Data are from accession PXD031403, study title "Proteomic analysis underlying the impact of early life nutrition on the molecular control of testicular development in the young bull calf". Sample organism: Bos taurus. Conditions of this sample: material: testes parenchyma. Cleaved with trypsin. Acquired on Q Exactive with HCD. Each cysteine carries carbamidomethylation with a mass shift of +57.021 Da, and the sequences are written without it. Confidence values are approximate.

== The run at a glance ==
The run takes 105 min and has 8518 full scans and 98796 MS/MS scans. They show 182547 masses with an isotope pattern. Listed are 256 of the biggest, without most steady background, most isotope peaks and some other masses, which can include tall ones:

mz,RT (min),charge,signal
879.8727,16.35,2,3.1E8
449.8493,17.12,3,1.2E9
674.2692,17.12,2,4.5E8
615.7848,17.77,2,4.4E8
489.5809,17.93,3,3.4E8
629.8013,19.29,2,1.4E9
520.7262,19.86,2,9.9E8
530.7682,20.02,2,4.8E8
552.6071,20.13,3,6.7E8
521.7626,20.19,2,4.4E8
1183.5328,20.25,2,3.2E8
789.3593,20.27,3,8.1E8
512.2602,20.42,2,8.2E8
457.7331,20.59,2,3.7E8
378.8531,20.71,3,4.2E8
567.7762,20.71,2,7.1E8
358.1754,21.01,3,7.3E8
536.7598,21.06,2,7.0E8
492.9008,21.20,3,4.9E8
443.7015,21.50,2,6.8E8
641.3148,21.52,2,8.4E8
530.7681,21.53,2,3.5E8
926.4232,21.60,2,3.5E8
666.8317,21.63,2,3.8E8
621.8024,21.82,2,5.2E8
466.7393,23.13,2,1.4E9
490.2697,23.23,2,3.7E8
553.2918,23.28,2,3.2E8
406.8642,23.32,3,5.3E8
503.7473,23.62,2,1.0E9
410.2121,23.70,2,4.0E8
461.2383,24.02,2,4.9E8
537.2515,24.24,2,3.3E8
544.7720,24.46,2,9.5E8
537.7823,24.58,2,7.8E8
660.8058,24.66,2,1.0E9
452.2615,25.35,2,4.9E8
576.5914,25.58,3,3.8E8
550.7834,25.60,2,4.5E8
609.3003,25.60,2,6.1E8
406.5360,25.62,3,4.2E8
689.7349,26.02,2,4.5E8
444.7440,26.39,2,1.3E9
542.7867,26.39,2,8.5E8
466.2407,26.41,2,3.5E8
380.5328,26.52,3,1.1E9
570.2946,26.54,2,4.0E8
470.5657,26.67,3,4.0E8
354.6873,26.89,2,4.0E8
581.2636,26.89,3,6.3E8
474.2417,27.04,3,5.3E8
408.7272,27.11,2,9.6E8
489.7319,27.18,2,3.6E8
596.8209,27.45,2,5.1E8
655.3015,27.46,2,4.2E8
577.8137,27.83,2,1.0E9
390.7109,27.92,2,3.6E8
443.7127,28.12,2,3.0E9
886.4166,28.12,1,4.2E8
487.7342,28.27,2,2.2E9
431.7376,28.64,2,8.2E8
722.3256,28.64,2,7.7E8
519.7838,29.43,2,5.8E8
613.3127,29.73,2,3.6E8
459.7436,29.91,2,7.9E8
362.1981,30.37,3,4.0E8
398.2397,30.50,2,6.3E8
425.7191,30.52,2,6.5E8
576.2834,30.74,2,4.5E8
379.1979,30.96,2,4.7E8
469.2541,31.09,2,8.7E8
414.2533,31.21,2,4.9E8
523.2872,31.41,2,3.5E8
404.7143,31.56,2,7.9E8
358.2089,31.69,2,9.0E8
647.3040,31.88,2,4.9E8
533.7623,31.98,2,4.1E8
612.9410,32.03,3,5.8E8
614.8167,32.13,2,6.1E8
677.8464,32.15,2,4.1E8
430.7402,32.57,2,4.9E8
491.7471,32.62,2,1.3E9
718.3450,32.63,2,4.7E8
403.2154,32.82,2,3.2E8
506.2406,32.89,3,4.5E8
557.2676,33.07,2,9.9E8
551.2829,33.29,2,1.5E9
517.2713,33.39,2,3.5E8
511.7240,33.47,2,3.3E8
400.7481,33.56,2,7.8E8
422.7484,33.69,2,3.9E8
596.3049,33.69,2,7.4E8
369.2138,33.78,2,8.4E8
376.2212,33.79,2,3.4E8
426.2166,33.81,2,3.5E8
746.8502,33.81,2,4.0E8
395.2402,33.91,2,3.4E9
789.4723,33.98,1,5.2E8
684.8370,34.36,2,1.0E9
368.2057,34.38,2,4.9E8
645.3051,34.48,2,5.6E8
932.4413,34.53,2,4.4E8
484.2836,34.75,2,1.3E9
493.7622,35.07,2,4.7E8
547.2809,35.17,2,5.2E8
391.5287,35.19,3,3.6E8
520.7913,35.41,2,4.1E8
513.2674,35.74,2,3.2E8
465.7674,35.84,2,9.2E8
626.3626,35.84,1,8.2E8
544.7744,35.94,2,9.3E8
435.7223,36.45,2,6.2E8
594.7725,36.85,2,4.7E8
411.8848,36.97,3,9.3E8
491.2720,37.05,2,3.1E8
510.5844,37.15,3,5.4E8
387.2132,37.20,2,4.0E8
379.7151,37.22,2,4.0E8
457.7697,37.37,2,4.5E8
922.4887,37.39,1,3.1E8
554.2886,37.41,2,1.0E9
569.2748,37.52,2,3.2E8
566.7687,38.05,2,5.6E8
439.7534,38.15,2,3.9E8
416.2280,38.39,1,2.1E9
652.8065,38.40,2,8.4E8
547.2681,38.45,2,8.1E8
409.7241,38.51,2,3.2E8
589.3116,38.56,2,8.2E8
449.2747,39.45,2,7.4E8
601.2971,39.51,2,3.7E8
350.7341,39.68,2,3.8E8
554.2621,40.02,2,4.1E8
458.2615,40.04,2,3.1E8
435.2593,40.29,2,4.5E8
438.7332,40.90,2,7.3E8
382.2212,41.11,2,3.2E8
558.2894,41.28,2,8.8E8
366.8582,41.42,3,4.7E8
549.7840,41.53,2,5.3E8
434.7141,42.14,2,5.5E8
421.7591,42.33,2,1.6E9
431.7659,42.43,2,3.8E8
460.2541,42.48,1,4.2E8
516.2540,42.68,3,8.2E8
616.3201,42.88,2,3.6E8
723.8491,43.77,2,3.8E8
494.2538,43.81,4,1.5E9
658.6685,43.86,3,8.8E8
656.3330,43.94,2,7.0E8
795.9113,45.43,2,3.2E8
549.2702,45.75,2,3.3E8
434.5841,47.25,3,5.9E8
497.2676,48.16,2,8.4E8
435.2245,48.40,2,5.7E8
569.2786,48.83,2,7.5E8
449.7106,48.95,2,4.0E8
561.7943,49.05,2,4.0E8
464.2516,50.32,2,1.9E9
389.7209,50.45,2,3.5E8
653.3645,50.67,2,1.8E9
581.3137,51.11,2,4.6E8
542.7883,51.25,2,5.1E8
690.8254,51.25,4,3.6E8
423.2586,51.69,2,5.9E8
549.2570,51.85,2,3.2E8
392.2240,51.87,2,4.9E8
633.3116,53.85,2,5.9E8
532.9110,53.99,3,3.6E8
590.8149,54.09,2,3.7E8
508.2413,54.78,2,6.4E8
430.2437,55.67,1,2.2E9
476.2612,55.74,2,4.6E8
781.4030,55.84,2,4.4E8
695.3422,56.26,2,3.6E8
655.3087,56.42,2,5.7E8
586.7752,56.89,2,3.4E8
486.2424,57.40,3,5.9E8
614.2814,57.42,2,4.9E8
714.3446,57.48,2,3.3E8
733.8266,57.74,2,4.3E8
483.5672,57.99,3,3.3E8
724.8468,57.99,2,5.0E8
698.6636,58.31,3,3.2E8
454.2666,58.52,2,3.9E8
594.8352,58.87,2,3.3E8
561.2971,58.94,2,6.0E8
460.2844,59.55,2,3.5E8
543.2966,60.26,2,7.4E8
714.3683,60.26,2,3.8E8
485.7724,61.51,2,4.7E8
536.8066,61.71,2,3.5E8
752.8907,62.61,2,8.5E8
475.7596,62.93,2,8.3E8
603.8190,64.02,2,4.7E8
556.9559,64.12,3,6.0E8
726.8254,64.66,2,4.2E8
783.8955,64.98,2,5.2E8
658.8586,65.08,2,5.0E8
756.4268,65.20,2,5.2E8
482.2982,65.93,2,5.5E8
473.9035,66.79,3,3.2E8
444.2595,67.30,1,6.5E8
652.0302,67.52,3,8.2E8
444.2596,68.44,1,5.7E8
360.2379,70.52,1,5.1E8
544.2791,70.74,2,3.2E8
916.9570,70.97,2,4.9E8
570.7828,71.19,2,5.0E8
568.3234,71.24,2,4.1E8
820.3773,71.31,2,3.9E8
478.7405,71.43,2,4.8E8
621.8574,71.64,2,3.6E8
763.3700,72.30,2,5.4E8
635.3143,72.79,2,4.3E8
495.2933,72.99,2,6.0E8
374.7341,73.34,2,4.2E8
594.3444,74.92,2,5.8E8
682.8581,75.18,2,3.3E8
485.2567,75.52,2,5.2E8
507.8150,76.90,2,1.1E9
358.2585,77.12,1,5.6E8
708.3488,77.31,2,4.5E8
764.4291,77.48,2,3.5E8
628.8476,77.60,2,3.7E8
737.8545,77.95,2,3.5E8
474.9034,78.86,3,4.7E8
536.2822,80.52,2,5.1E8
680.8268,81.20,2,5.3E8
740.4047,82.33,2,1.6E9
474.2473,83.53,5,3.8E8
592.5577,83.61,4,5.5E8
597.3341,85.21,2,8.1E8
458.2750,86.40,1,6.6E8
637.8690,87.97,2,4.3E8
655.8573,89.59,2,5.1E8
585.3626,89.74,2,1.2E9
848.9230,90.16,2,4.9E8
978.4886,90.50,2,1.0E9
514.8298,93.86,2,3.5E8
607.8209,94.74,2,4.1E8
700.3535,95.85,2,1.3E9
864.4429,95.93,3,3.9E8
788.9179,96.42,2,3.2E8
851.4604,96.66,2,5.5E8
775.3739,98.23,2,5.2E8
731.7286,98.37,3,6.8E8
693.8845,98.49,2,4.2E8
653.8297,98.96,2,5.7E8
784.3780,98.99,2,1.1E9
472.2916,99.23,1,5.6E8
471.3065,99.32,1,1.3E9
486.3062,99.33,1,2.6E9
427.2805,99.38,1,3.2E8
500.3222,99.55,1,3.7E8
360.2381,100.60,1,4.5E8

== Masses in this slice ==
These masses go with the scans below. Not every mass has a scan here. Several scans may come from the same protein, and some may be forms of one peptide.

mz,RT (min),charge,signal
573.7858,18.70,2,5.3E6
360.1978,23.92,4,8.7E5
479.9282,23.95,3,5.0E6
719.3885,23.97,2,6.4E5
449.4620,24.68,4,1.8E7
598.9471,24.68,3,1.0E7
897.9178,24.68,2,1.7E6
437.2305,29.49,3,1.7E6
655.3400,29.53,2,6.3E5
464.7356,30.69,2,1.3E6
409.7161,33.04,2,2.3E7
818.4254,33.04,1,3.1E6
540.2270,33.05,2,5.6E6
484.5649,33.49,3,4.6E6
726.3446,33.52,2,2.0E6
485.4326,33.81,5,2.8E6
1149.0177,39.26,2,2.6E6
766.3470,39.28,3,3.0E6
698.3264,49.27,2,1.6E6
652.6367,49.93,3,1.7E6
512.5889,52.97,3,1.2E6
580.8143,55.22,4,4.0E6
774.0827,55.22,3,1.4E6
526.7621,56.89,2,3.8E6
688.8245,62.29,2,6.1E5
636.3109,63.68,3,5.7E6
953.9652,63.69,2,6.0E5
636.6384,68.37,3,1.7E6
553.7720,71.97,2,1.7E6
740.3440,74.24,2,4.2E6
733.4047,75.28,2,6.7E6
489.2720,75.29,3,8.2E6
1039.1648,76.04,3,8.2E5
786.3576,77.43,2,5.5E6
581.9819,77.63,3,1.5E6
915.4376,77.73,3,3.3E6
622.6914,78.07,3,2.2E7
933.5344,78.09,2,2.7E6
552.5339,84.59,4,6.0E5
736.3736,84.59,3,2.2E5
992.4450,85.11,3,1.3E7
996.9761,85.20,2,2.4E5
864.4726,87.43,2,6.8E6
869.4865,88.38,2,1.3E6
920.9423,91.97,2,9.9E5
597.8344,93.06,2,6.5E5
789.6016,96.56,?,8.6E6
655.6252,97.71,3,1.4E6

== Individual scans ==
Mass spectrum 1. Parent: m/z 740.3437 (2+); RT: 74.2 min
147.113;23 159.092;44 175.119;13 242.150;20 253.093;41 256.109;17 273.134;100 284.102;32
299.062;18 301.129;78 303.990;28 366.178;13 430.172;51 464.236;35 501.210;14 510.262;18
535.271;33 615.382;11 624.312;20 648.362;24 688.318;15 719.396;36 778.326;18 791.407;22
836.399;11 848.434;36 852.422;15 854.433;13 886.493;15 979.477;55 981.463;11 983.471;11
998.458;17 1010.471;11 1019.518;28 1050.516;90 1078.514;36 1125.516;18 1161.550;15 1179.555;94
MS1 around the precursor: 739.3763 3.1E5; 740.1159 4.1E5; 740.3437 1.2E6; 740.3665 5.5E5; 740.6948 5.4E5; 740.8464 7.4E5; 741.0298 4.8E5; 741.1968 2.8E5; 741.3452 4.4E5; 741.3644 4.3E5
Proposed peptide: NWEAMEALASTEK
Estimated probability: 0.99
Fragment ions: y1 +K (147.113); y4 +STE (464.236); y5 +A (535.271); y6 +L (648.362); y7 +A (719.396); y8 +E (848.434); y9 +M (979.477); y10 +A (1050.516); y11 +E (1179.555); b2 +NW (301.129); b3 +E (430.172); b4 +A (501.210); y11-H2O (1161.550); b2-NH3 (284.102); a2 (273.134); imm. W (159.092)

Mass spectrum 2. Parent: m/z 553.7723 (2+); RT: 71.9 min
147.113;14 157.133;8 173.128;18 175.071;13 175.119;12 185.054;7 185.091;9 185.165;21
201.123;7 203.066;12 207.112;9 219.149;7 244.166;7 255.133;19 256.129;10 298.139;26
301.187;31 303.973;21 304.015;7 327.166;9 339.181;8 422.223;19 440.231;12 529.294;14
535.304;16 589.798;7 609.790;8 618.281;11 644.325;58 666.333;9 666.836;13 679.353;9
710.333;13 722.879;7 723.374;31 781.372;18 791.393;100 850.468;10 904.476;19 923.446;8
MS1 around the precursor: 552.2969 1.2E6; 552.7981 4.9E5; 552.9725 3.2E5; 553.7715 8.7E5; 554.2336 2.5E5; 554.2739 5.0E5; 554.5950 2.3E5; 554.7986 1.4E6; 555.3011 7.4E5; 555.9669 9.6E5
Proposed peptide: DSLFDIDGPK
Estimated probability: 0.99
Fragment ions: y1 +K (147.113); y2 +P (244.166); y3 +G (301.187); y5 +ID (529.294); y6 +D (644.325); y7 +F (791.393); y8 +L (904.476); b2 +DS (203.066); b2-H2O (185.054); b3-H2O (298.139); a2 (175.071); internal-SL-CO (173.128); internal-SL (201.123)

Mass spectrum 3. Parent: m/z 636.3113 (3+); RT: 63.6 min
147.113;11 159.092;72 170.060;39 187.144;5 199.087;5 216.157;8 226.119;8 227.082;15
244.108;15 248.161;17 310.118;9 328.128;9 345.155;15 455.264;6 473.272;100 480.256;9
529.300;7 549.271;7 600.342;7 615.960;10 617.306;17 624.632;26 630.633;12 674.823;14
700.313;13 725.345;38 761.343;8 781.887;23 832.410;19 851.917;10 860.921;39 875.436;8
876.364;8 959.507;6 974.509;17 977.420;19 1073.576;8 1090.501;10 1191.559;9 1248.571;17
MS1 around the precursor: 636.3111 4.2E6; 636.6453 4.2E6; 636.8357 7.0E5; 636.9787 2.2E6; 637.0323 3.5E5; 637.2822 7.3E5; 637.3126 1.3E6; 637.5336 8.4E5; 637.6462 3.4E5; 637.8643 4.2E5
Proposed peptide: WGTLTDCVVMRDPQTK
Estimated probability: 0.99
Fragment ions: y1 +K (147.113); y2 +T (248.161); y4 +PQ (473.272); y7 +MRD (875.436); y8 +V (974.509); y9 +V (1073.576); y10(2+) +C (617.306); y11(2+) +D (674.823); y12(2+) +T (725.345); y13(2+) +L (781.887); y14(2+) +T (832.410); y15(2+) +G (860.921); b2 +WG (244.108); b3 +T (345.155); y4-H2O (455.264); y15-H2O(2+) (851.917); parent-NH3(3+) (630.633); internal-PQ (226.119); imm. W (159.092)

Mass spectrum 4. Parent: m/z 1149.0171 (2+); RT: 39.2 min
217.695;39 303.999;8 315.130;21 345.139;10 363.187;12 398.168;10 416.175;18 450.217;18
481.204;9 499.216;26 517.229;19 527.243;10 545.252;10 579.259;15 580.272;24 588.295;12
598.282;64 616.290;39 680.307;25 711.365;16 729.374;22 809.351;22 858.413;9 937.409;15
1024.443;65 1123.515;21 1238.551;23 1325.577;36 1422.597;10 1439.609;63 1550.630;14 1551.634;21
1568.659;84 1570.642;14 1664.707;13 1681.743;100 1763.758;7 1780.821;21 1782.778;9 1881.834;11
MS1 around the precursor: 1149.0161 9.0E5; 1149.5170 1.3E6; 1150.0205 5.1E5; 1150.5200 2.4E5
Proposed peptide: AAGDTTVIENSDVSQETESSEK
Estimated probability: 0.99
Fragment ions: y3 +SEK (363.187); y4 +S (450.217); y5 +E (579.259); y6 +T (680.307); y7 +E (809.351); y8 +Q (937.409); y9 +S (1024.443); y10 +V (1123.515); y11 +D (1238.551); y12 +S (1325.577); y13 +N (1439.609); y14 +E (1568.659); y15 +I (1681.743); y16 +V (1780.821); y17 +T (1881.834); b4 (315.130); b5 +T (416.175); b6 +T (517.229); b7 +V (616.290); b8 +I (729.374); b9 +E (858.413); y13-NH3 (1422.597); y14-H2O (1550.630); y14-NH3 (1551.634); y15-NH3 (1664.707); y16-NH3 (1763.758); b5-H2O (398.168); b6-H2O (499.216); b7-H2O (598.282); b8-H2O (711.365); a7 (588.295); internal-SQE (345.139)

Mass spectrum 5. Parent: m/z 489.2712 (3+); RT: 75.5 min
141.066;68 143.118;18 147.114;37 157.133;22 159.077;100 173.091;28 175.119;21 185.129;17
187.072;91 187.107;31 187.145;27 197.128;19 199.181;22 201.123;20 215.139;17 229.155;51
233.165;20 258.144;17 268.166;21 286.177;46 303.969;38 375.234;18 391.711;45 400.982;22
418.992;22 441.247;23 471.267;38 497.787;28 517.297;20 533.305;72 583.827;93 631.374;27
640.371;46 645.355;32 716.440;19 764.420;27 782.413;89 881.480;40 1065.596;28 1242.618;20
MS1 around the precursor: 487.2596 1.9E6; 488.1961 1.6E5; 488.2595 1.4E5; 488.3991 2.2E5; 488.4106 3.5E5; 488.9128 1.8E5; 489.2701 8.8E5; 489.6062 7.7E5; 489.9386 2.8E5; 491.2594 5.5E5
Proposed peptide: GELTALVHQLQEK
Estimated probability: 0.99
Fragment ions: y1 +K (147.114); y4 +LQE (517.297); y5 +Q (645.355); y6 +H (782.413); y6(2+) (391.711); y7 +V (881.480); y7(2+) (441.247); y8(2+) +L (497.787); y9 +A (1065.596); y9(2+) (533.305); y10(2+) +T (583.827); y11(2+) +L (640.371); b2 +GE (187.072); y2-H2O (258.144); a2 (159.077); internal-AL-CO (157.133); internal-TA (173.091); internal-AL (185.129); internal-LT-CO (187.145); internal-LT-H2O (197.128); internal-LT (215.139); internal-LTA-H2O (268.166); internal-LTA (286.177)

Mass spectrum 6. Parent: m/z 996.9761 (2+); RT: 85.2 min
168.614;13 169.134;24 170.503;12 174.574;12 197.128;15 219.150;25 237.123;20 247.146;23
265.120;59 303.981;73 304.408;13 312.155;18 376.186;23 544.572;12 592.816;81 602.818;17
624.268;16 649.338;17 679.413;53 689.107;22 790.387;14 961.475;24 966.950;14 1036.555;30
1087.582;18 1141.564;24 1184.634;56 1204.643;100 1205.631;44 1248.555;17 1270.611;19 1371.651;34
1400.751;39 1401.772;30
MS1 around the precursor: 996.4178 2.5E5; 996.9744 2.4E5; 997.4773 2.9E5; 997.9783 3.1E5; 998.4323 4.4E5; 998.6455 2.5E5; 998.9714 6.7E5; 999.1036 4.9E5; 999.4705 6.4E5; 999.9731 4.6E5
Proposed peptide: FVEVM[+15.9949]TEYNEAQTLFR
Estimated probability: 0.90
Fragment ions: y9 (1141.564); y10 +E (1270.611); y11 +T (1371.651); b2 +FV (247.146); b3 +E (376.186); y8-NH3 (961.475); a2 (219.150)

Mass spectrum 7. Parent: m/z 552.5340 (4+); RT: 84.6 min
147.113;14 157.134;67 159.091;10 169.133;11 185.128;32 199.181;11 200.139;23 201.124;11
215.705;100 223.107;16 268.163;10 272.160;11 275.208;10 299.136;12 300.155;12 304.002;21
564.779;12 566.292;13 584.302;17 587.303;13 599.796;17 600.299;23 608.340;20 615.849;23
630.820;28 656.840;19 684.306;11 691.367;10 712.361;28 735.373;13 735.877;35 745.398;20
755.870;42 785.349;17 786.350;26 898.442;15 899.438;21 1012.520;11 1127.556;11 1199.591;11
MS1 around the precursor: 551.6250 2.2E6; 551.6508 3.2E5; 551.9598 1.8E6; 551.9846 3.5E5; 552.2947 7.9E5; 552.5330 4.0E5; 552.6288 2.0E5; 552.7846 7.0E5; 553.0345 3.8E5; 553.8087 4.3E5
Proposed peptide: VSVPSNLSYSEWLHGFEKK
Estimated probability: 0.99
Fragment ions: y1 +K (147.113); y2 +K (275.208); y5 +GFE (608.340); y6 +H (745.398); y9(2+) +EWL (587.303); y10(2+) +S (630.820); y12(2+) +SY (755.870); b6 (584.302); b3-H2O (268.163); b6-H2O (566.292); internal-PSN (299.136); imm. W (159.091)
Likely interfering peptide: ALSAIADLLTNEHER, 3+, precursor 551.63. Ions: b2 (185.128); b3 (272.160); y5 (684.306); y6 (785.349); y7 (898.442)

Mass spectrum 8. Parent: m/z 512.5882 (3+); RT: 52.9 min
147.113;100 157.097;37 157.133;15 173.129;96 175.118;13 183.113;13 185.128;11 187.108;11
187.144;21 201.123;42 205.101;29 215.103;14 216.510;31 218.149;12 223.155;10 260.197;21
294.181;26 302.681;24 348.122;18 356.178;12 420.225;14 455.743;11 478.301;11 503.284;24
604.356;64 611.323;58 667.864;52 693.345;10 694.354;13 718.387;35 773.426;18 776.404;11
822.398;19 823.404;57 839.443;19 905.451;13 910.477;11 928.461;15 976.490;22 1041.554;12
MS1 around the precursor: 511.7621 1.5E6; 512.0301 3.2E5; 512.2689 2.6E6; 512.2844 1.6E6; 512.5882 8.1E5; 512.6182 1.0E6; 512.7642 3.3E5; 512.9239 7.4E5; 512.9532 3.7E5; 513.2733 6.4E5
Proposed peptide: TMDVIAEGDPGFKR
Estimated probability: 0.90
Fragment ions: y1 +R (175.118); y5 (604.356); y5(2+) (302.681); y7 +GD (776.404); y8 +E (905.451); y9 +A (976.490); b3 +TMD (348.122); a2 (205.101)

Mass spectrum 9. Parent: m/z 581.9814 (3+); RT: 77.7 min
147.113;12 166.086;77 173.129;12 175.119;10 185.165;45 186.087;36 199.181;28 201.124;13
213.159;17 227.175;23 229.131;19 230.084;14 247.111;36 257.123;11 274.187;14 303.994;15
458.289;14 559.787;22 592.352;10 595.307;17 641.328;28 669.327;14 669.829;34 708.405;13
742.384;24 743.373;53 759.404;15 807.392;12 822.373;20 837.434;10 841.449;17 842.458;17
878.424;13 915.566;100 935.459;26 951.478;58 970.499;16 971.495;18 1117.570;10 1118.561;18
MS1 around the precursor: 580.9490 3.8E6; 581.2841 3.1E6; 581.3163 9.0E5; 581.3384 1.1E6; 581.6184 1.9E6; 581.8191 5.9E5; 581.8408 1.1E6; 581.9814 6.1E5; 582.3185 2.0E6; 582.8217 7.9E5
Proposed peptide: LAVNNIAGIEEVNM[+15.9949]IK
Estimated probability: 0.60
Fragment ions: y1 +K (147.113); y7 (878.424)

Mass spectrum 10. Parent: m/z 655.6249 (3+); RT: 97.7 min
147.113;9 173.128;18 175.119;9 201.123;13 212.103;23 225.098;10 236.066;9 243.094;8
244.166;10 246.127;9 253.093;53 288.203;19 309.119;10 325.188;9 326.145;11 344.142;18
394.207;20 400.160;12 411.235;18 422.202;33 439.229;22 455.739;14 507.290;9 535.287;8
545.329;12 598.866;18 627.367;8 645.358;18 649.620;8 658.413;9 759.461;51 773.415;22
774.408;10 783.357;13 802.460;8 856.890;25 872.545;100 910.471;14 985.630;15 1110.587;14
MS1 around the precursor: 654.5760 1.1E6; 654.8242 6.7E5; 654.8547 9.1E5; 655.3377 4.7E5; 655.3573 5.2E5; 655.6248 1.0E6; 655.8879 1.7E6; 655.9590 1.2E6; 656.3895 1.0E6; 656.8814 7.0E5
Proposed peptide: DHFMDDFFHQVEEIR
Estimated probability: 0.99
Fragment ions: y1 +R (175.119); y2 +I (288.203); y5 +VEE (645.358); y6 +Q (773.415); y7 +H (910.471); y7(2+) (455.739); y12(2+) (783.357); y13(2+) +F (856.890); b2 +DH (253.093); b3 +F (400.160); a2 (225.098); parent-H2O(3+) (649.620)
Likely interfering peptide: GGPNIITLADIVK, 2+, precursor 655.89. Ions: y1 (147.113); b3 (212.103); b4 (326.145); b5 (439.229); y5 (545.329); y6 (658.413); y7 (759.461); y8 (872.545); y9 (985.630)

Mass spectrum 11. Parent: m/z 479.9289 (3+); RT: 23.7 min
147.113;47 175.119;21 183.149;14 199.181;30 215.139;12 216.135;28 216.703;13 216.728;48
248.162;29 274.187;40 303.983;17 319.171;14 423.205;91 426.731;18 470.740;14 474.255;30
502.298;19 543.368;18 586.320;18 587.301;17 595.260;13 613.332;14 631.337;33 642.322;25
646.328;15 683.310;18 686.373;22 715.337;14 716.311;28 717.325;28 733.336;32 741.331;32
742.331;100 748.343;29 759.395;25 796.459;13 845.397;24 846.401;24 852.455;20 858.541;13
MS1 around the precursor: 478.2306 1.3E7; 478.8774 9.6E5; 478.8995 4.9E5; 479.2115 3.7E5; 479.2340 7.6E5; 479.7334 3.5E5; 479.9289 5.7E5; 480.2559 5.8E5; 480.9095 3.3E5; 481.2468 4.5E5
Proposed peptide: KQESLPLHQETK
Estimated probability: 0.90
Fragment ions: y1 +K (147.113); y2 +T (248.162); y5 +HQE (642.322); y7 +PL (852.455); y7(2+) (426.731); b5 (586.320); b7 +PL (796.459); b11(2+) (646.328); b10-NH3(2+) (587.301); parent-NH3(3+) (474.255)

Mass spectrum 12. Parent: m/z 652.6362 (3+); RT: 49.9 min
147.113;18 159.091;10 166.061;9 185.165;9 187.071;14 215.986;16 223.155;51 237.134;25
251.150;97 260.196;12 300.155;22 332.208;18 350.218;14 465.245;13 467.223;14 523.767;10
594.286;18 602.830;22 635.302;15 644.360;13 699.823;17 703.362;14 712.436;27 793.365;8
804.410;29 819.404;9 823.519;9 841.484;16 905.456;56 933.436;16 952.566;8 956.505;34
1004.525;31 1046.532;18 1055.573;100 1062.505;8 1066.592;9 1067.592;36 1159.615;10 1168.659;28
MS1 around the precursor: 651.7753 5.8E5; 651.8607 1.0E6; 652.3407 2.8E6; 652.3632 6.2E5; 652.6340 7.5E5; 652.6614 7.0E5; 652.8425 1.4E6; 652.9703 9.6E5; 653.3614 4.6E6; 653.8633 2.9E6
Proposed peptide: EELWTSNEVTM[+15.9949]ETDKK
Estimated probability: 0.60
Fragment ions: y1 +K (147.113); y12(2+) (699.823); y6-CH4SO (703.362); y7-CH4SO (804.410); imm. W (159.091)
Likely interfering peptide: HLVDEPQNLIK, 2+, precursor 653.36. Ions: b2 (251.150); y2 (260.196); b3 (350.218); b4 (465.245); b5 (594.286); y6 (712.436); b7 (819.404); b8 (933.436); y8 (956.505); b9 (1046.532); y9 (1055.573); b10 (1159.615); y10 (1168.659)

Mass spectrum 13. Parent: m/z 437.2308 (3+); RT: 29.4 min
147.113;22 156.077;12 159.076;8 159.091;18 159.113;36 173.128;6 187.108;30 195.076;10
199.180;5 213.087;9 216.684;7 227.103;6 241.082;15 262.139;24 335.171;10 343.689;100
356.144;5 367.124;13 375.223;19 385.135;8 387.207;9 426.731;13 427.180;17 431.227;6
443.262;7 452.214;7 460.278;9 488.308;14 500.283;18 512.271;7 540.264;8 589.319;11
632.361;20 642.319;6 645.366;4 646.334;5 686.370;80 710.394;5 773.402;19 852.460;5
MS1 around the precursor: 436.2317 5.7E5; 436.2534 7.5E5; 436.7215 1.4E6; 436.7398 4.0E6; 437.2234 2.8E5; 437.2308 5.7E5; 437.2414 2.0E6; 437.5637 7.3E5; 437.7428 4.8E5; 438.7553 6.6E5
Compared with scan 11, this peptide measures about 128.09 Da lighter. The peaks in common include that scan's y1, y5, y7 and y7(2+).
Proposed peptide: QESLPLHQETK
Estimated probability: 0.90
Fragment ions: y1 +K (147.113); y5 (642.319); y7 +PL (852.460); y7(2+) (426.731); b2-NH3 (241.082); parent-H2O(3+) (431.227)
Likely interfering peptide: VSPEEAIK, 2+, precursor 436.74. Ions: b2 (187.108); y4 (460.278); y5 (589.319); y6 (686.370); y7 (773.402)

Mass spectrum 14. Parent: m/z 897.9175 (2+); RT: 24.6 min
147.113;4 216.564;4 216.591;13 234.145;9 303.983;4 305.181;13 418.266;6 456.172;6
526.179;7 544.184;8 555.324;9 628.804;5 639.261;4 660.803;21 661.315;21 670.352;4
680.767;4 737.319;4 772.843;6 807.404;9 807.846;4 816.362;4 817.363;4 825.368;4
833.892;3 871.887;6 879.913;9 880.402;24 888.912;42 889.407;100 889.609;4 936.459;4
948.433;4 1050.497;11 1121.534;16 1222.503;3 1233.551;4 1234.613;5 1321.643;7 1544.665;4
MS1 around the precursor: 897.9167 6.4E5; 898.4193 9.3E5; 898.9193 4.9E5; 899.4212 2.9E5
Proposed peptide: QTEDSLANEHDHLASK
Estimated probability: 0.99
Fragment ions: y1 +K (147.113); y2 +S (234.145); y3 +A (305.181); y4 +L (418.266); y5 +H (555.324); y6 +D (670.352); y7 +H (807.404); y8 +E (936.459); y9 +N (1050.497); y10 +A (1121.534); y11 +L (1234.613); y12 +S (1321.643); y15(2+) +TED (833.892); y15-NH3(2+) (825.368); b4-H2O (456.172); b5-NH3 (544.184); b11-H2O (1222.503); b12-NH3(2+) (680.767); b13-NH3(2+) (737.319); b14-NH3 (1544.665); b14-NH3(2+) (772.843); parent-H2O(2+) (888.912); parent-NH3(2+) (889.407)

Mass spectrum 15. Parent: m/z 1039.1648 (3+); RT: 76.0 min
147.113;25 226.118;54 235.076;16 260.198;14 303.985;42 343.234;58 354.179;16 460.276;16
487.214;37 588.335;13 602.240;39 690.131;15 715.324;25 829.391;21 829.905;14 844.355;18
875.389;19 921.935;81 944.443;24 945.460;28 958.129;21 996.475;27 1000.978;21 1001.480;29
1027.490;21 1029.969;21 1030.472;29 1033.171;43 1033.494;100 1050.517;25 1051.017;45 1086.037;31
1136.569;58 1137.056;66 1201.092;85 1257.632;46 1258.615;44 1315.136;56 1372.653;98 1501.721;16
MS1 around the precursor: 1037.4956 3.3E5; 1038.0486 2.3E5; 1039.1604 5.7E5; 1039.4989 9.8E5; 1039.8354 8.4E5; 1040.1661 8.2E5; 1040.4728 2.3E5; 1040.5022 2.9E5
Proposed peptide: [+42.0106]-SNKDDLETAVITEATPIREDENCEPVK
Estimated probability: 0.98
Fragment ions: y1 +K (147.113); y3 +PV (343.234); y7 (875.389); y14(2+) (829.391); y16(2+) +TE (944.443); y17(2+) +I (1000.978); y18(2+) +V (1050.517); y19(2+) +A (1086.037); y20(2+) +T (1136.569); y21(2+) +E (1201.092); y22(2+) +L (1257.632); y23(2+) +D (1315.136); y24(2+) +D (1372.653); y25(3+) +K (958.129); b4 (487.214); b5 +D (602.240); b6 +L (715.324); b7 +E (844.355); b3-H2O (354.179); parent-H2O(3+) (1033.171); parent-NH3(3+) (1033.494); y17(2+) isotope (1001.480); y18(2+) isotope (1051.017)

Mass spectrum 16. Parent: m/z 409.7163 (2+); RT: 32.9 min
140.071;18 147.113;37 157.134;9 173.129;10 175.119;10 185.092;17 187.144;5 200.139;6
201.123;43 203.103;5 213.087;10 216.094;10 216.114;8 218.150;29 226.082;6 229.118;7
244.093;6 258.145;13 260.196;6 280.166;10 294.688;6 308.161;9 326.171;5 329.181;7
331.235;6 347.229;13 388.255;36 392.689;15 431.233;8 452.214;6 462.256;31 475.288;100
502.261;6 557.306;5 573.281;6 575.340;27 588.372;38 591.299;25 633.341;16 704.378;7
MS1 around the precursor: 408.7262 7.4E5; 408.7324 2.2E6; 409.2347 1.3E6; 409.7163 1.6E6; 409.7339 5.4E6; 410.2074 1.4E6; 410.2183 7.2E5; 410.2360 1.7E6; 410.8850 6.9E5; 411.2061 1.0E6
Proposed peptide: NELDSLK
Estimated probability: 0.99
Fragment ions: y1 +K (147.113); y2 +L (260.196); y3 +S (347.229); y4 +D (462.256); y5 +L (575.340); y6 +E (704.378); b2 +NE (244.093); b2-H2O (226.082); a3 (329.181)
Likely interfering peptide: ETLSGLAK, 2+, precursor 409.73. Ions: y2 (218.150); y3 (331.235); y4 (388.255); y5 (475.288); y6 (588.372)

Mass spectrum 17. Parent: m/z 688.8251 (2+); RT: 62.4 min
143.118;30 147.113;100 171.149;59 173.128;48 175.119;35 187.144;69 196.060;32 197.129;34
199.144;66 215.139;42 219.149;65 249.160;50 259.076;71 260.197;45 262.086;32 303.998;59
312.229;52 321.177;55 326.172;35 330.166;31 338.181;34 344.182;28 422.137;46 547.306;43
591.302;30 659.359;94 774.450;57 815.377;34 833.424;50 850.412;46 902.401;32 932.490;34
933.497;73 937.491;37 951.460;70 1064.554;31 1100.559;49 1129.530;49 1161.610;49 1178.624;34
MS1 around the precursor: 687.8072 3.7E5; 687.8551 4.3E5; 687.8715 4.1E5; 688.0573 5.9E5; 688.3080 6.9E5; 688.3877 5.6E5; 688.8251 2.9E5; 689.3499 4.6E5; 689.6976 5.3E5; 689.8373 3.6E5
Proposed peptide: EM[+15.9949]YYNIATDLK
Estimated probability: 0.99
Fragment ions: y1 +K (147.113); y2 +L (260.197); y5 +ATD (547.306); y8 +YNI (937.491); y9 +Y (1100.559); b2-H2O (259.076); b3-H2O (422.137); internal-TDL (330.166)
Likely interfering peptide: ITEVVLEEDVTK, 2+, precursor 687.87. Ions: b2 (215.139); b3 (344.182); y5 (591.302); y7 (833.424); y8 (932.490)

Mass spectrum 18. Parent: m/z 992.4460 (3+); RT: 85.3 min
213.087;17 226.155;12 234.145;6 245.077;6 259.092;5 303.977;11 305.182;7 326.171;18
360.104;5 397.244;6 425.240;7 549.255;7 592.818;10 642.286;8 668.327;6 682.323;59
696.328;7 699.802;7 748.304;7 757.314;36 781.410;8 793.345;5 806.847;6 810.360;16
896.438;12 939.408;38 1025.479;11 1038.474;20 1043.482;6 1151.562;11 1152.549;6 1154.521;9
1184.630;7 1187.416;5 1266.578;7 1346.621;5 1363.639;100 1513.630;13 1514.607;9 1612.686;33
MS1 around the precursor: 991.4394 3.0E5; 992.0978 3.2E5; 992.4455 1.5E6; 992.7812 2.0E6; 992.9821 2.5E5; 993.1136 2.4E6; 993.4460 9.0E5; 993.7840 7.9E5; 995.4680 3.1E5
Proposed peptide: TPKPEDIDEEEDDVPDLVENFDEASK
Estimated probability: 0.99
Fragment ions: y2 +SK (234.145); y3 +A (305.182); y5 +DE (549.255); y6 +F (696.328); y7 +N (810.360); y8 +E (939.408); y9 +V (1038.474); y10 +L (1151.562); y11 +D (1266.578); y12 +P (1363.639); y12(2+) (682.323); b6 (668.327); b7 +I (781.410); b8 +D (896.438); b9 +E (1025.479); b10 +E (1154.521); b11(2+) +E (642.286); b12(2+) +D (699.802); b13 +D (1513.630); b13(2+) (757.314); b14 +V (1612.686); b14(2+) (806.847); y12-NH3 (1346.621); b13-H2O(2+) (748.304); internal-PD (213.087); internal-PK (226.155); internal-ED (245.077); internal-EE (259.092); internal-PDL (326.171); internal-EDD (360.104); internal-VPDL (425.240)

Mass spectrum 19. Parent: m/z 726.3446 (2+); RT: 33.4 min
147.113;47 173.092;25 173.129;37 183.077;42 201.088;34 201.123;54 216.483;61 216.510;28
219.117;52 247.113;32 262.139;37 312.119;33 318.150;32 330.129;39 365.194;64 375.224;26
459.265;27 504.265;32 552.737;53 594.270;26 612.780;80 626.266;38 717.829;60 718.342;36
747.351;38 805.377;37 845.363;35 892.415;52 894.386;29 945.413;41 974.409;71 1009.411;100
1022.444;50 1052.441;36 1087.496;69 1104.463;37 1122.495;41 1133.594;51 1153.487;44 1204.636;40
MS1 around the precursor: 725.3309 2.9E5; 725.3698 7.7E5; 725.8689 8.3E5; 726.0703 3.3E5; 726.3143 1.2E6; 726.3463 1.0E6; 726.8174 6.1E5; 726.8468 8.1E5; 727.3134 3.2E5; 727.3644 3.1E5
Proposed peptide: INHLEYEDQYK
Estimated probability: 0.99
Fragment ions: y1 +K (147.113); y6 (845.363); y7 +E (974.409); y8 +L (1087.496); y9(2+) +H (612.780); b3 +INH (365.194); parent-NH3(2+) (717.829)

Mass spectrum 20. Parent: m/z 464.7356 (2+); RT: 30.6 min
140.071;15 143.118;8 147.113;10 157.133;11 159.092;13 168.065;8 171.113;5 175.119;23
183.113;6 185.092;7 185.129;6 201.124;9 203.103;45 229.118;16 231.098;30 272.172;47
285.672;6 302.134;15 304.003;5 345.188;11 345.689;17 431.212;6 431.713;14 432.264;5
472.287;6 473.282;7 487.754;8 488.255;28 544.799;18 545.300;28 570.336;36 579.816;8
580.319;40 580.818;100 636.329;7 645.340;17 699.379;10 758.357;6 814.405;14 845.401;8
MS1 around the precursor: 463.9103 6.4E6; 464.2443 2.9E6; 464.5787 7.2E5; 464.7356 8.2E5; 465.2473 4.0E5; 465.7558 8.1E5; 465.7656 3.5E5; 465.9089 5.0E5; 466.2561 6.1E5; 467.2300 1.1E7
Proposed peptide: VAWQGDPR
Estimated probability: 0.90
Fragment ions: y1 +R (175.119); y2 +P (272.172); y6 (758.357); b2 +VA (171.113); a2 (143.118); imm. W (159.092)
Likely interfering peptide: IDEPGLQR, 2+, precursor 464.25. Ions: b2 (229.118); y4 (473.282); y5 (570.336); y6 (699.379); y7 (814.405)

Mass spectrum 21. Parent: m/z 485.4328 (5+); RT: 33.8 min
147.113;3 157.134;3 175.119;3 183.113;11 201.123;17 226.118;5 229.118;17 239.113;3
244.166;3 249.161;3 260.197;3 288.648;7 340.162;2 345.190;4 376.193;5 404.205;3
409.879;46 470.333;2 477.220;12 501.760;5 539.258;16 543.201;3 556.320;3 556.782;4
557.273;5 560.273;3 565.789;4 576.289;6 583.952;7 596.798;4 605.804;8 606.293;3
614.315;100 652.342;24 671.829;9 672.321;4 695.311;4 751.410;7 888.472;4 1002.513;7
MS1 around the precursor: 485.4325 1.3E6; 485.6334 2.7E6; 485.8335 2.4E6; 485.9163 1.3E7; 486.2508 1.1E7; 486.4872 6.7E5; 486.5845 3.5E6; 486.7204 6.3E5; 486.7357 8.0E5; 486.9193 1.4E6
Proposed peptide: QTEDSLANEHDHLASKEEELK
Estimated probability: 0.60
Fragment ions: y1 +K (147.113); y2 +L (260.197); y14(3+) (560.273); y15(3+) +A (583.952); b5-H2O (543.201)
Likely interfering peptide: LDPQNHVLYSNR, 3+, precursor 485.92. Ions: y1 (175.119); b2 (229.118); y3 (376.193); y4 (539.258); y5 (652.342); y6 (751.410); y7 (888.472); y8 (1002.513)

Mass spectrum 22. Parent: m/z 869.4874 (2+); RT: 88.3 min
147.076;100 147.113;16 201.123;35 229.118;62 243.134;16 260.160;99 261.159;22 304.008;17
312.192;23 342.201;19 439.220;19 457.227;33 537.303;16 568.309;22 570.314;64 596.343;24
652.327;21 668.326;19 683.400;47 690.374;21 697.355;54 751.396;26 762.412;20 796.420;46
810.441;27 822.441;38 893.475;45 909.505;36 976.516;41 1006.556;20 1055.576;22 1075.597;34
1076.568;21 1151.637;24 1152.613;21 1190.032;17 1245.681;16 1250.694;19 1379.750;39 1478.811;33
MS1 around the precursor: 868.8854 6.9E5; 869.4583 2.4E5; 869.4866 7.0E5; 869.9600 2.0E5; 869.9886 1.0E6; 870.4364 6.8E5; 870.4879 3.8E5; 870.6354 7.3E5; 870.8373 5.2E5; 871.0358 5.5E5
Proposed peptide: EVIDLIKPDQVEVIQ
Estimated probability: 0.99
Fragment ions: y1 +Q (147.076); y2 +I (260.160); y9 (1055.576); b2 +EV (229.118); b3 +I (342.201); b4 +D (457.227); b5 +L (570.314); b6 +I (683.400); b10 (1151.637); b11 +V (1250.694); b12 +E (1379.750); b12(2+) (690.374); b13 +V (1478.811); y2-NH3 (243.134); b4-H2O (439.220); b9-NH3 (1006.556); a2 (201.123); internal-PDQVEV (668.326)

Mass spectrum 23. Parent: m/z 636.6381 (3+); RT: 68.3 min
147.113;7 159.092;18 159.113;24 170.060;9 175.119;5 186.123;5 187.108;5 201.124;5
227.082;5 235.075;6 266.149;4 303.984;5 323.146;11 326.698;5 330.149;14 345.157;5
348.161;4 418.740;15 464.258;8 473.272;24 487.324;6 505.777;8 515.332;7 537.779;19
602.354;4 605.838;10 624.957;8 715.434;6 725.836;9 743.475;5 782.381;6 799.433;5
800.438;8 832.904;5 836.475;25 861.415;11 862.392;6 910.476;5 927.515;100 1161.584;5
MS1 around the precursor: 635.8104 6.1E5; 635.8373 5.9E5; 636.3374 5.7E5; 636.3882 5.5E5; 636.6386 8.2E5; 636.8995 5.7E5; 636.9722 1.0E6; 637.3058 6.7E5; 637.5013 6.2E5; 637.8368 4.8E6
Proposed peptide: no reliable match

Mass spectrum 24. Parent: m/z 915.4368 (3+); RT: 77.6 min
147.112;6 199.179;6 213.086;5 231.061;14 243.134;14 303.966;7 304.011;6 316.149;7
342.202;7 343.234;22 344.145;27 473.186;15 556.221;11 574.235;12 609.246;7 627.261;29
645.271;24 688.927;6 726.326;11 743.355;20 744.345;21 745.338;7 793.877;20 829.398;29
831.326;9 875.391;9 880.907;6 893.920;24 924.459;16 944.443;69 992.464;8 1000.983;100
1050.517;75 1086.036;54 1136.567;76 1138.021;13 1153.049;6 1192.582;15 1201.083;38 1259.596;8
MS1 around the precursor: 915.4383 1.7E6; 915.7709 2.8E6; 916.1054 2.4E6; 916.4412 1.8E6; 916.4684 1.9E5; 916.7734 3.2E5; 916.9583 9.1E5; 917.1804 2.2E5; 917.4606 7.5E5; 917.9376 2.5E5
Against scan 15, the neutral mass is about 371.18 Da lighter. Recurring here: scan 15's y7, y14(2+), y16(2+), y17(2+), y18(2+), y19(2+), y20(2+) and y21(2+). Shifted by that mass: scan 15's b5 to 231.061 (b2 here), b6 to 344.145 (b3 here).
Proposed peptide: DDLETAVITEATPIREDENCEPVK
Estimated probability: 0.99
Fragment ions: y1 +K (147.112); y3 +PV (343.234); y7 (875.391); y12(2+) (743.355); y13(2+) +T (793.877); y14(2+) +A (829.398); y15(2+) +E (893.920); y16(2+) +T (944.443); y17(2+) +I (1000.983); y18(2+) +V (1050.517); y19(2+) +A (1086.036); y20(2+) +T (1136.567); y21(2+) +E (1201.083); b2 +DD (231.061); b3 +L (344.145); b4 +E (473.186); b5 +T (574.235); b6 +A (645.271); b7 +V (744.345); b12 (1259.596); y17-NH3(2+) (992.464); y21-NH3(2+) (1192.582); b5-H2O (556.221); b6-H2O (627.261); b7-H2O (726.326); a3 (316.149); internal-LE (243.134)

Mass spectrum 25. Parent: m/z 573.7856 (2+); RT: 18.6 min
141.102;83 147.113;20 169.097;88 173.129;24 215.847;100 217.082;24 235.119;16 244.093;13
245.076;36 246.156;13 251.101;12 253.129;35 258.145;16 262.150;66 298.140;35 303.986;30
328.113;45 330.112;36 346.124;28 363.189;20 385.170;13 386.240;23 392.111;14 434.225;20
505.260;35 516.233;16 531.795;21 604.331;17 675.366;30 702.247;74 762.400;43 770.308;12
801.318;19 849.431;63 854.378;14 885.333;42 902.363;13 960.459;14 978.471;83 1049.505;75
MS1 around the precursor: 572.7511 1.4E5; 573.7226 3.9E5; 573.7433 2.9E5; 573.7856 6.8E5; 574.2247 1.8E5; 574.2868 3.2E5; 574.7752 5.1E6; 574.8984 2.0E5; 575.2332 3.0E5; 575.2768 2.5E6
Proposed peptide: PAESSAVAASEK
Estimated probability: 0.99
Fragment ions: y1 +K (147.113); y3 +SE (363.189); y4 +A (434.225); y5 +A (505.260); y6 +V (604.331); y7 +A (675.366); y8 +S (762.400); y9 +S (849.431); y10 +E (978.471); y11 +A (1049.505); b2 +PA (169.097); b3 +E (298.140); b4 +S (385.170); y2-H2O (258.145); y10-H2O (960.459); a2 (141.102); internal-ES (217.082)

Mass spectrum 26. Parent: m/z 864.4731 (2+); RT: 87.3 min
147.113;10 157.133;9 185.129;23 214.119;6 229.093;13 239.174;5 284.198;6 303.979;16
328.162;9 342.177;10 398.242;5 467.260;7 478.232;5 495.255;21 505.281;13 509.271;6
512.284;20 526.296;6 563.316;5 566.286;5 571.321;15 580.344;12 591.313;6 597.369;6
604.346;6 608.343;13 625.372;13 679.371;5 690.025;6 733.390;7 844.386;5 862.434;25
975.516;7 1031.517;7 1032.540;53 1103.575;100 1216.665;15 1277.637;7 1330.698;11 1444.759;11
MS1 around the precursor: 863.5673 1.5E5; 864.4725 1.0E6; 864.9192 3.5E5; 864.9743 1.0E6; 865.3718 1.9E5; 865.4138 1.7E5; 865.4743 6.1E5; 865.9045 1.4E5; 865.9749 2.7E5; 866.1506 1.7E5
Proposed peptide: LAVNNIAGIEEVNMIK
Estimated probability: 0.99
Fragment ions: y1 +K (147.113); y4 +NMI (505.281); y5 +V (604.346); y6 +E (733.390); y7 +E (862.434); y8 +I (975.516); y9 +G (1032.540); y10 +A (1103.575); y11 +I (1216.665); y12 +N (1330.698); y13 +N (1444.759); b2 +LA (185.129); b3 +V (284.198); b4 +N (398.242); b5 +N (512.284); b6 +I (625.372); b5-NH3 (495.255); b6-NH3 (608.343); b7-NH3 (679.371); a2 (157.133); a6 (597.369); internal-VN (214.119); internal-NN (229.093); internal-VNN (328.162); internal-NNI (342.177)

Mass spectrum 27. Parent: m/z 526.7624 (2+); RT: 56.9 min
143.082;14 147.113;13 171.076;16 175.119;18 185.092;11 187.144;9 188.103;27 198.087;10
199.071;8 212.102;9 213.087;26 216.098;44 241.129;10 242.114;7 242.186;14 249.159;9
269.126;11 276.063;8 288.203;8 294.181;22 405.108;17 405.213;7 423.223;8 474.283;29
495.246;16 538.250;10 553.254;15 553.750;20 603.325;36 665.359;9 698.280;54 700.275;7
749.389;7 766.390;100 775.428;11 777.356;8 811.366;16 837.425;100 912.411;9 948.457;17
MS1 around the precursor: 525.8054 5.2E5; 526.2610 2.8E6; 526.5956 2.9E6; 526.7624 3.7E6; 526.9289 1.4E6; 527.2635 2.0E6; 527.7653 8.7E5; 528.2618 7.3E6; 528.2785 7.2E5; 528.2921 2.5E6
Proposed peptide: NTAYEWIR
Estimated probability: 0.99
Fragment ions: y1 +R (175.119); y2 +I (288.203); y3 +W (474.283); y4 +E (603.325); y5 +Y (766.390); y6 +A (837.425); b2 +NT (216.098); b2-H2O (198.087); b2-NH3 (199.071); b3-H2O (269.126); a2 (188.103)

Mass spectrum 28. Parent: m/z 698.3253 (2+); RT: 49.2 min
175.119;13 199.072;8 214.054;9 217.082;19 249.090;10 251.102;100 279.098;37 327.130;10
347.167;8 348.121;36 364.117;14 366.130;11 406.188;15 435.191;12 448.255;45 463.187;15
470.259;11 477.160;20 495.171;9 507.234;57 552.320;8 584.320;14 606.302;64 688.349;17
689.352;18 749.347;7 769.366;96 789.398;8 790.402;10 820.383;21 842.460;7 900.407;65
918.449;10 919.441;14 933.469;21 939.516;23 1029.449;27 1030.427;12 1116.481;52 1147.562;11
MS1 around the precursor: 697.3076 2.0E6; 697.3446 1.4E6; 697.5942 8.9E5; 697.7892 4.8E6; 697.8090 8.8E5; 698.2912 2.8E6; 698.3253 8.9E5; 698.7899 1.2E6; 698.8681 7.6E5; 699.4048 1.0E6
Proposed peptide: TM[+15.9949]DVIAEGDPGFK
Estimated probability: 0.90
Fragment ions: y4 (448.255); y7 +EGD (749.347); y8 +A (820.383); y9 +I (933.469); y11 +DV (1147.562); b2 +TM[+15.9949] (249.090); b3 +D (364.117); b4 +V (463.187); a4 (435.191)
Likely interfering peptide: DYSEMYVTCAR, 2+, precursor 697.79. Ions: y1 (175.119); b2 (279.098); b3 (366.130); y3 (406.188); b4 (495.171); y4 (507.234); y5 (606.302); y6 (769.366); y7 (900.407); y8 (1029.449); y9 (1116.481)

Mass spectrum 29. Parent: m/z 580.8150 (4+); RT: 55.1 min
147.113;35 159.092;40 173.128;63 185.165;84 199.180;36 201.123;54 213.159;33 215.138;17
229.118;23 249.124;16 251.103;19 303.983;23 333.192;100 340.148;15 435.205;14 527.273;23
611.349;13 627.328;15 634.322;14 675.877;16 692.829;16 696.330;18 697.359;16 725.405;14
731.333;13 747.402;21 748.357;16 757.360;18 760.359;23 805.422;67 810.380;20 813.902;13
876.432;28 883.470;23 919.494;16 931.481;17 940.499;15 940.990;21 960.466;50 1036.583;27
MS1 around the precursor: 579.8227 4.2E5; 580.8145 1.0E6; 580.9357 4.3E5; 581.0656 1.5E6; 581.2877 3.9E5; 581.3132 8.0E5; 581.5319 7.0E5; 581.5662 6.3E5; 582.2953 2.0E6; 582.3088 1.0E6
Proposed peptide: IVEVNGVCVEGKPHGEVVSAIK
Estimated probability: 0.90
Fragment ions: y1 +K (147.113); y10 (1036.583); y12(2+) +GK (611.349); y13(2+) +E (675.877); y14(2+) +V (725.405); y15(2+) +C (805.422); y17(2+) +GV (883.470); y18(2+) +N (940.499); y18(3+) (627.328); b2 +IV (213.159); y4-NH3(2+) (201.123); y18-H2O(2+) (931.481); b12-NH3(2+) (634.322); a2 (185.165)

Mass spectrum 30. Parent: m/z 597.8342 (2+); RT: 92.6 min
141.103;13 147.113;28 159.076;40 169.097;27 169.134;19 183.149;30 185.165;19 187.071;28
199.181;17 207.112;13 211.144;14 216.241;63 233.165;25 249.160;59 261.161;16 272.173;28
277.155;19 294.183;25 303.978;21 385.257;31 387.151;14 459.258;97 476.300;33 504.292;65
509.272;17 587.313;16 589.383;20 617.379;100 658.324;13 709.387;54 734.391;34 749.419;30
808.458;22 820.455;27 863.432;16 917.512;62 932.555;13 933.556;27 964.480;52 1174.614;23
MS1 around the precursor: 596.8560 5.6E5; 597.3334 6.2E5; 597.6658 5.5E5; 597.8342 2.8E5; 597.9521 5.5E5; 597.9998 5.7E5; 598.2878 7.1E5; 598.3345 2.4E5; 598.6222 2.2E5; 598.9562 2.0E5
Proposed peptide: YLPAFENVLK as its M+1 isotope
Estimated probability: 0.75
Fragment ions: y1 +K (147.113); y6 (749.419); y7 +A (820.455); y8 +P (917.512); y8(2+) (459.258); b2 +YL (277.155); a2 (249.160); internal-PAFENV (658.324)
Likely interfering peptide: DAEAFYASEVLSTNFK, 3+, precursor 597.95. Ions: b2 (187.071); y2 (294.183); b4 (387.151); y4 (509.272); y6 (709.387); y7 (808.458)

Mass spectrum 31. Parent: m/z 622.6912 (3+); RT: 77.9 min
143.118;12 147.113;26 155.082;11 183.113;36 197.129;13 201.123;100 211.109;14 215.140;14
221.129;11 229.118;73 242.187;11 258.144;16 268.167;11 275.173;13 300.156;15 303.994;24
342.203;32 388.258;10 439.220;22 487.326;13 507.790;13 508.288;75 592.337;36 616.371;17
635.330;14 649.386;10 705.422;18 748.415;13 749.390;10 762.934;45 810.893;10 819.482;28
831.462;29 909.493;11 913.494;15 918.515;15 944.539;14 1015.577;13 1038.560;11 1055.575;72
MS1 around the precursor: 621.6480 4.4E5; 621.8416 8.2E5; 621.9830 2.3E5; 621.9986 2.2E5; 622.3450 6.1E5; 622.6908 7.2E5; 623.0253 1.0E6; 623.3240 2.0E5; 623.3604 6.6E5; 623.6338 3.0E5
Relative to scan 22, the neutral mass is about 128.09 Da heavier. Shared peaks include that scan's b2 and b3. Moved by the same mass: that scan's y1 to 275.173 (y2 here), y2 to 388.258 (y3 here).
Proposed peptide: EVIDLIKPDQVEVIQK
Estimated probability: 0.99
Fragment ions: y1 +K (147.113); y2 +Q (275.173); y3 +I (388.258); y4 +V (487.326); y5 +E (616.371); y9 (1055.575); y10(2+) +K (592.337); y12(2+) +LI (705.422); y13(2+) +D (762.934); y14(2+) +I (819.482); b2 +EV (229.118); b3 +I (342.203); y2-NH3 (258.144); y9-NH3 (1038.560); b2-H2O (211.109); b4-H2O (439.220); a2 (201.123); internal-IK (242.187)

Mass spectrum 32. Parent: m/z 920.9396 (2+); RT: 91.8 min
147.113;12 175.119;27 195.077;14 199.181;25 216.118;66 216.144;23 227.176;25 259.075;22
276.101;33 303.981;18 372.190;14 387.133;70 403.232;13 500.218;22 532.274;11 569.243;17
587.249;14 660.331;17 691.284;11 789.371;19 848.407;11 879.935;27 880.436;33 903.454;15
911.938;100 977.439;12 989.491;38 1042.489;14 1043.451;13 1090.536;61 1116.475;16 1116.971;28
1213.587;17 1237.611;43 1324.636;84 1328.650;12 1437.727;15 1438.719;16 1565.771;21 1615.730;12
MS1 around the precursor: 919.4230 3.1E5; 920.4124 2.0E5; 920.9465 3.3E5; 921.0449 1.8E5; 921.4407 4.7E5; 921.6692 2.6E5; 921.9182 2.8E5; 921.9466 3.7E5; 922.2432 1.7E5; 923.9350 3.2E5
Proposed peptide: QM[+15.9949]QLSFTSLEQELDR
Estimated probability: 0.99
Fragment ions: y1 +R (175.119); y3 +LD (403.232); y4 +E (532.274); y5 +Q (660.331); y6 +E (789.371); y8 +SL (989.491); y9 +T (1090.536); y10 +F (1237.611); y11 +S (1324.636); y12 +L (1437.727); y13 +Q (1565.771); b2 +QM[+15.9949] (276.101); y14-NH3(2+) (848.407); b2-NH3 (259.075); b3-NH3 (387.133); b4-NH3 (500.218); b5-NH3 (587.249); parent-H2O(2+) (911.938); y12 isotope (1438.719)

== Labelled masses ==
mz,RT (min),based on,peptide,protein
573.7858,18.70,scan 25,PAESSAVAASEK,NDUFA7
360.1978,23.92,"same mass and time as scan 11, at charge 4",KQESLPLHQETK,KTN1
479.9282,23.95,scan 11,KQESLPLHQETK,KTN1
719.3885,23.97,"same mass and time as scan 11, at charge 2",KQESLPLHQETK,KTN1
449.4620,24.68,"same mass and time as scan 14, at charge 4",QTEDSLANEHDHLASK,KTN1
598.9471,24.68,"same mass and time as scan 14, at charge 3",QTEDSLANEHDHLASK,KTN1
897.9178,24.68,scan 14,QTEDSLANEHDHLASK,KTN1
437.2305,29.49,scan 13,QESLPLHQETK,KTN1
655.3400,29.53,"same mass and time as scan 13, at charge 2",QESLPLHQETK,KTN1
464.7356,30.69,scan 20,VAWQGDPR,NOL8
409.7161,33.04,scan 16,NELDSLK,KTN1
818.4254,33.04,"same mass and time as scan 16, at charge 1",NELDSLK,KTN1
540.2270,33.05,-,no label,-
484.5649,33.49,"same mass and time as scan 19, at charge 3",INHLEYEDQYK,RAD21
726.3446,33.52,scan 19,INHLEYEDQYK,RAD21
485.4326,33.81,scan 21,QTEDSLANEHDHLASKEEELK (uncertain),"KTN1, if the peptide is right"
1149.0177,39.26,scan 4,AAGDTTVIENSDVSQETESSEK,KTN1
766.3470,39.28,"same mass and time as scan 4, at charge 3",AAGDTTVIENSDVSQETESSEK,KTN1
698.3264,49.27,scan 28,TM[+15.9949]DVIAEGDPGFK,FAM114A1
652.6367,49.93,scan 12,EELWTSNEVTM[+15.9949]ETDKK (uncertain),"FAM114A1, if the peptide is right"
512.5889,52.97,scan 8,TMDVIAEGDPGFKR,FAM114A1
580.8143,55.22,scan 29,IVEVNGVCVEGKPHGEVVSAIK,NHERF1
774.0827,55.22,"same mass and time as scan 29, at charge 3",IVEVNGVCVEGKPHGEVVSAIK,NHERF1
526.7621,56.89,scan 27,NTAYEWIR,FAM114A1
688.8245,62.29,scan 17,EM[+15.9949]YYNIATDLK,NOL8
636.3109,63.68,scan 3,WGTLTDCVVMRDPQTK,HNRNPA3
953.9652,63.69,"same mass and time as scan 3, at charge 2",WGTLTDCVVMRDPQTK,HNRNPA3
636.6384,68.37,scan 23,no label,-
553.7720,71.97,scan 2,DSLFDIDGPK,PHF23
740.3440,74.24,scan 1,NWEAMEALASTEK,KTN1
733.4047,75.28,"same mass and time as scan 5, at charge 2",GELTALVHQLQEK,KTN1
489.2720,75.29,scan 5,GELTALVHQLQEK,KTN1
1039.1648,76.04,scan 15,[+42.0106]-SNKDDLETAVITEATPIREDENCEPVK,FAM114A1
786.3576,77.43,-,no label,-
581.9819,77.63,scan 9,LAVNNIAGIEEVNM[+15.9949]IK (uncertain),"BTF3L4, if the peptide is right"
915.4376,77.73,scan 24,DDLETAVITEATPIREDENCEPVK,FAM114A1
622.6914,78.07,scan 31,EVIDLIKPDQVEVIQK,KTN1
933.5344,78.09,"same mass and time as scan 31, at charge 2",EVIDLIKPDQVEVIQK,KTN1
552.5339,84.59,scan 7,VSVPSNLSYSEWLHGFEKK,KTN1
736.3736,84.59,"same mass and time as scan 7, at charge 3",VSVPSNLSYSEWLHGFEKK,KTN1
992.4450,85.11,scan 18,TPKPEDIDEEEDDVPDLVENFDEASK,BTF3L4
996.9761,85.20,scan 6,FVEVM[+15.9949]TEYNEAQTLFR,STX2
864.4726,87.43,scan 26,LAVNNIAGIEEVNMIK,BTF3L4
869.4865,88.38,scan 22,EVIDLIKPDQVEVIQ,KTN1
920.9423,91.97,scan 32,QM[+15.9949]QLSFTSLEQELDR,KTN1
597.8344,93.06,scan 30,YLPAFENVLK as its M+1 isotope (uncertain),"GSTA1, if the peptide is right"
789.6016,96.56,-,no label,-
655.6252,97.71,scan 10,DHFMDDFFHQVEEIR,STX2

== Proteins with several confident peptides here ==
- Scans 1, 4, 5, 7, 11, 13, 14, 16, 22, 31 and 32: 11 peptides of Kinectin 1 (KTN1, A0AAA9SFW6). These scans cover residues 190-201, 250-265, 325-337, 618-633, 1013-1019, 1036-1048, 1083-1101, 1177-1191 and 1300-1321 of its 1357 residues. Scan 21 may belong here too.
- Scans 6 and 10: 2 peptides of Syntaxin 2 (STX2, F1MNQ8). These scans cover residues 26-40 and 126-141 of its 317 residues.
- Scans 8, 15, 24, 27 and 28: 5 peptides of Protein FAM114A2 (FAM114A1, Q2T9N1). These scans cover residues 2-28, 190-203 and 340-347 of its 500 residues. Scan 12 may belong here too.
- Scans 17 and 20: 2 peptides of Nucleolar protein 8 (NOL8, F1MRB9). These scans cover residues 943-953 and 1026-1033 of its 1122 residues.
- Scans 18 and 26: 2 peptides of Transcription factor BTF3 homolog 4 (BTF3L4, Q2KIY7). These scans cover residues 46-61 and 129-154 of its 158 residues. Scan 9 may belong here too.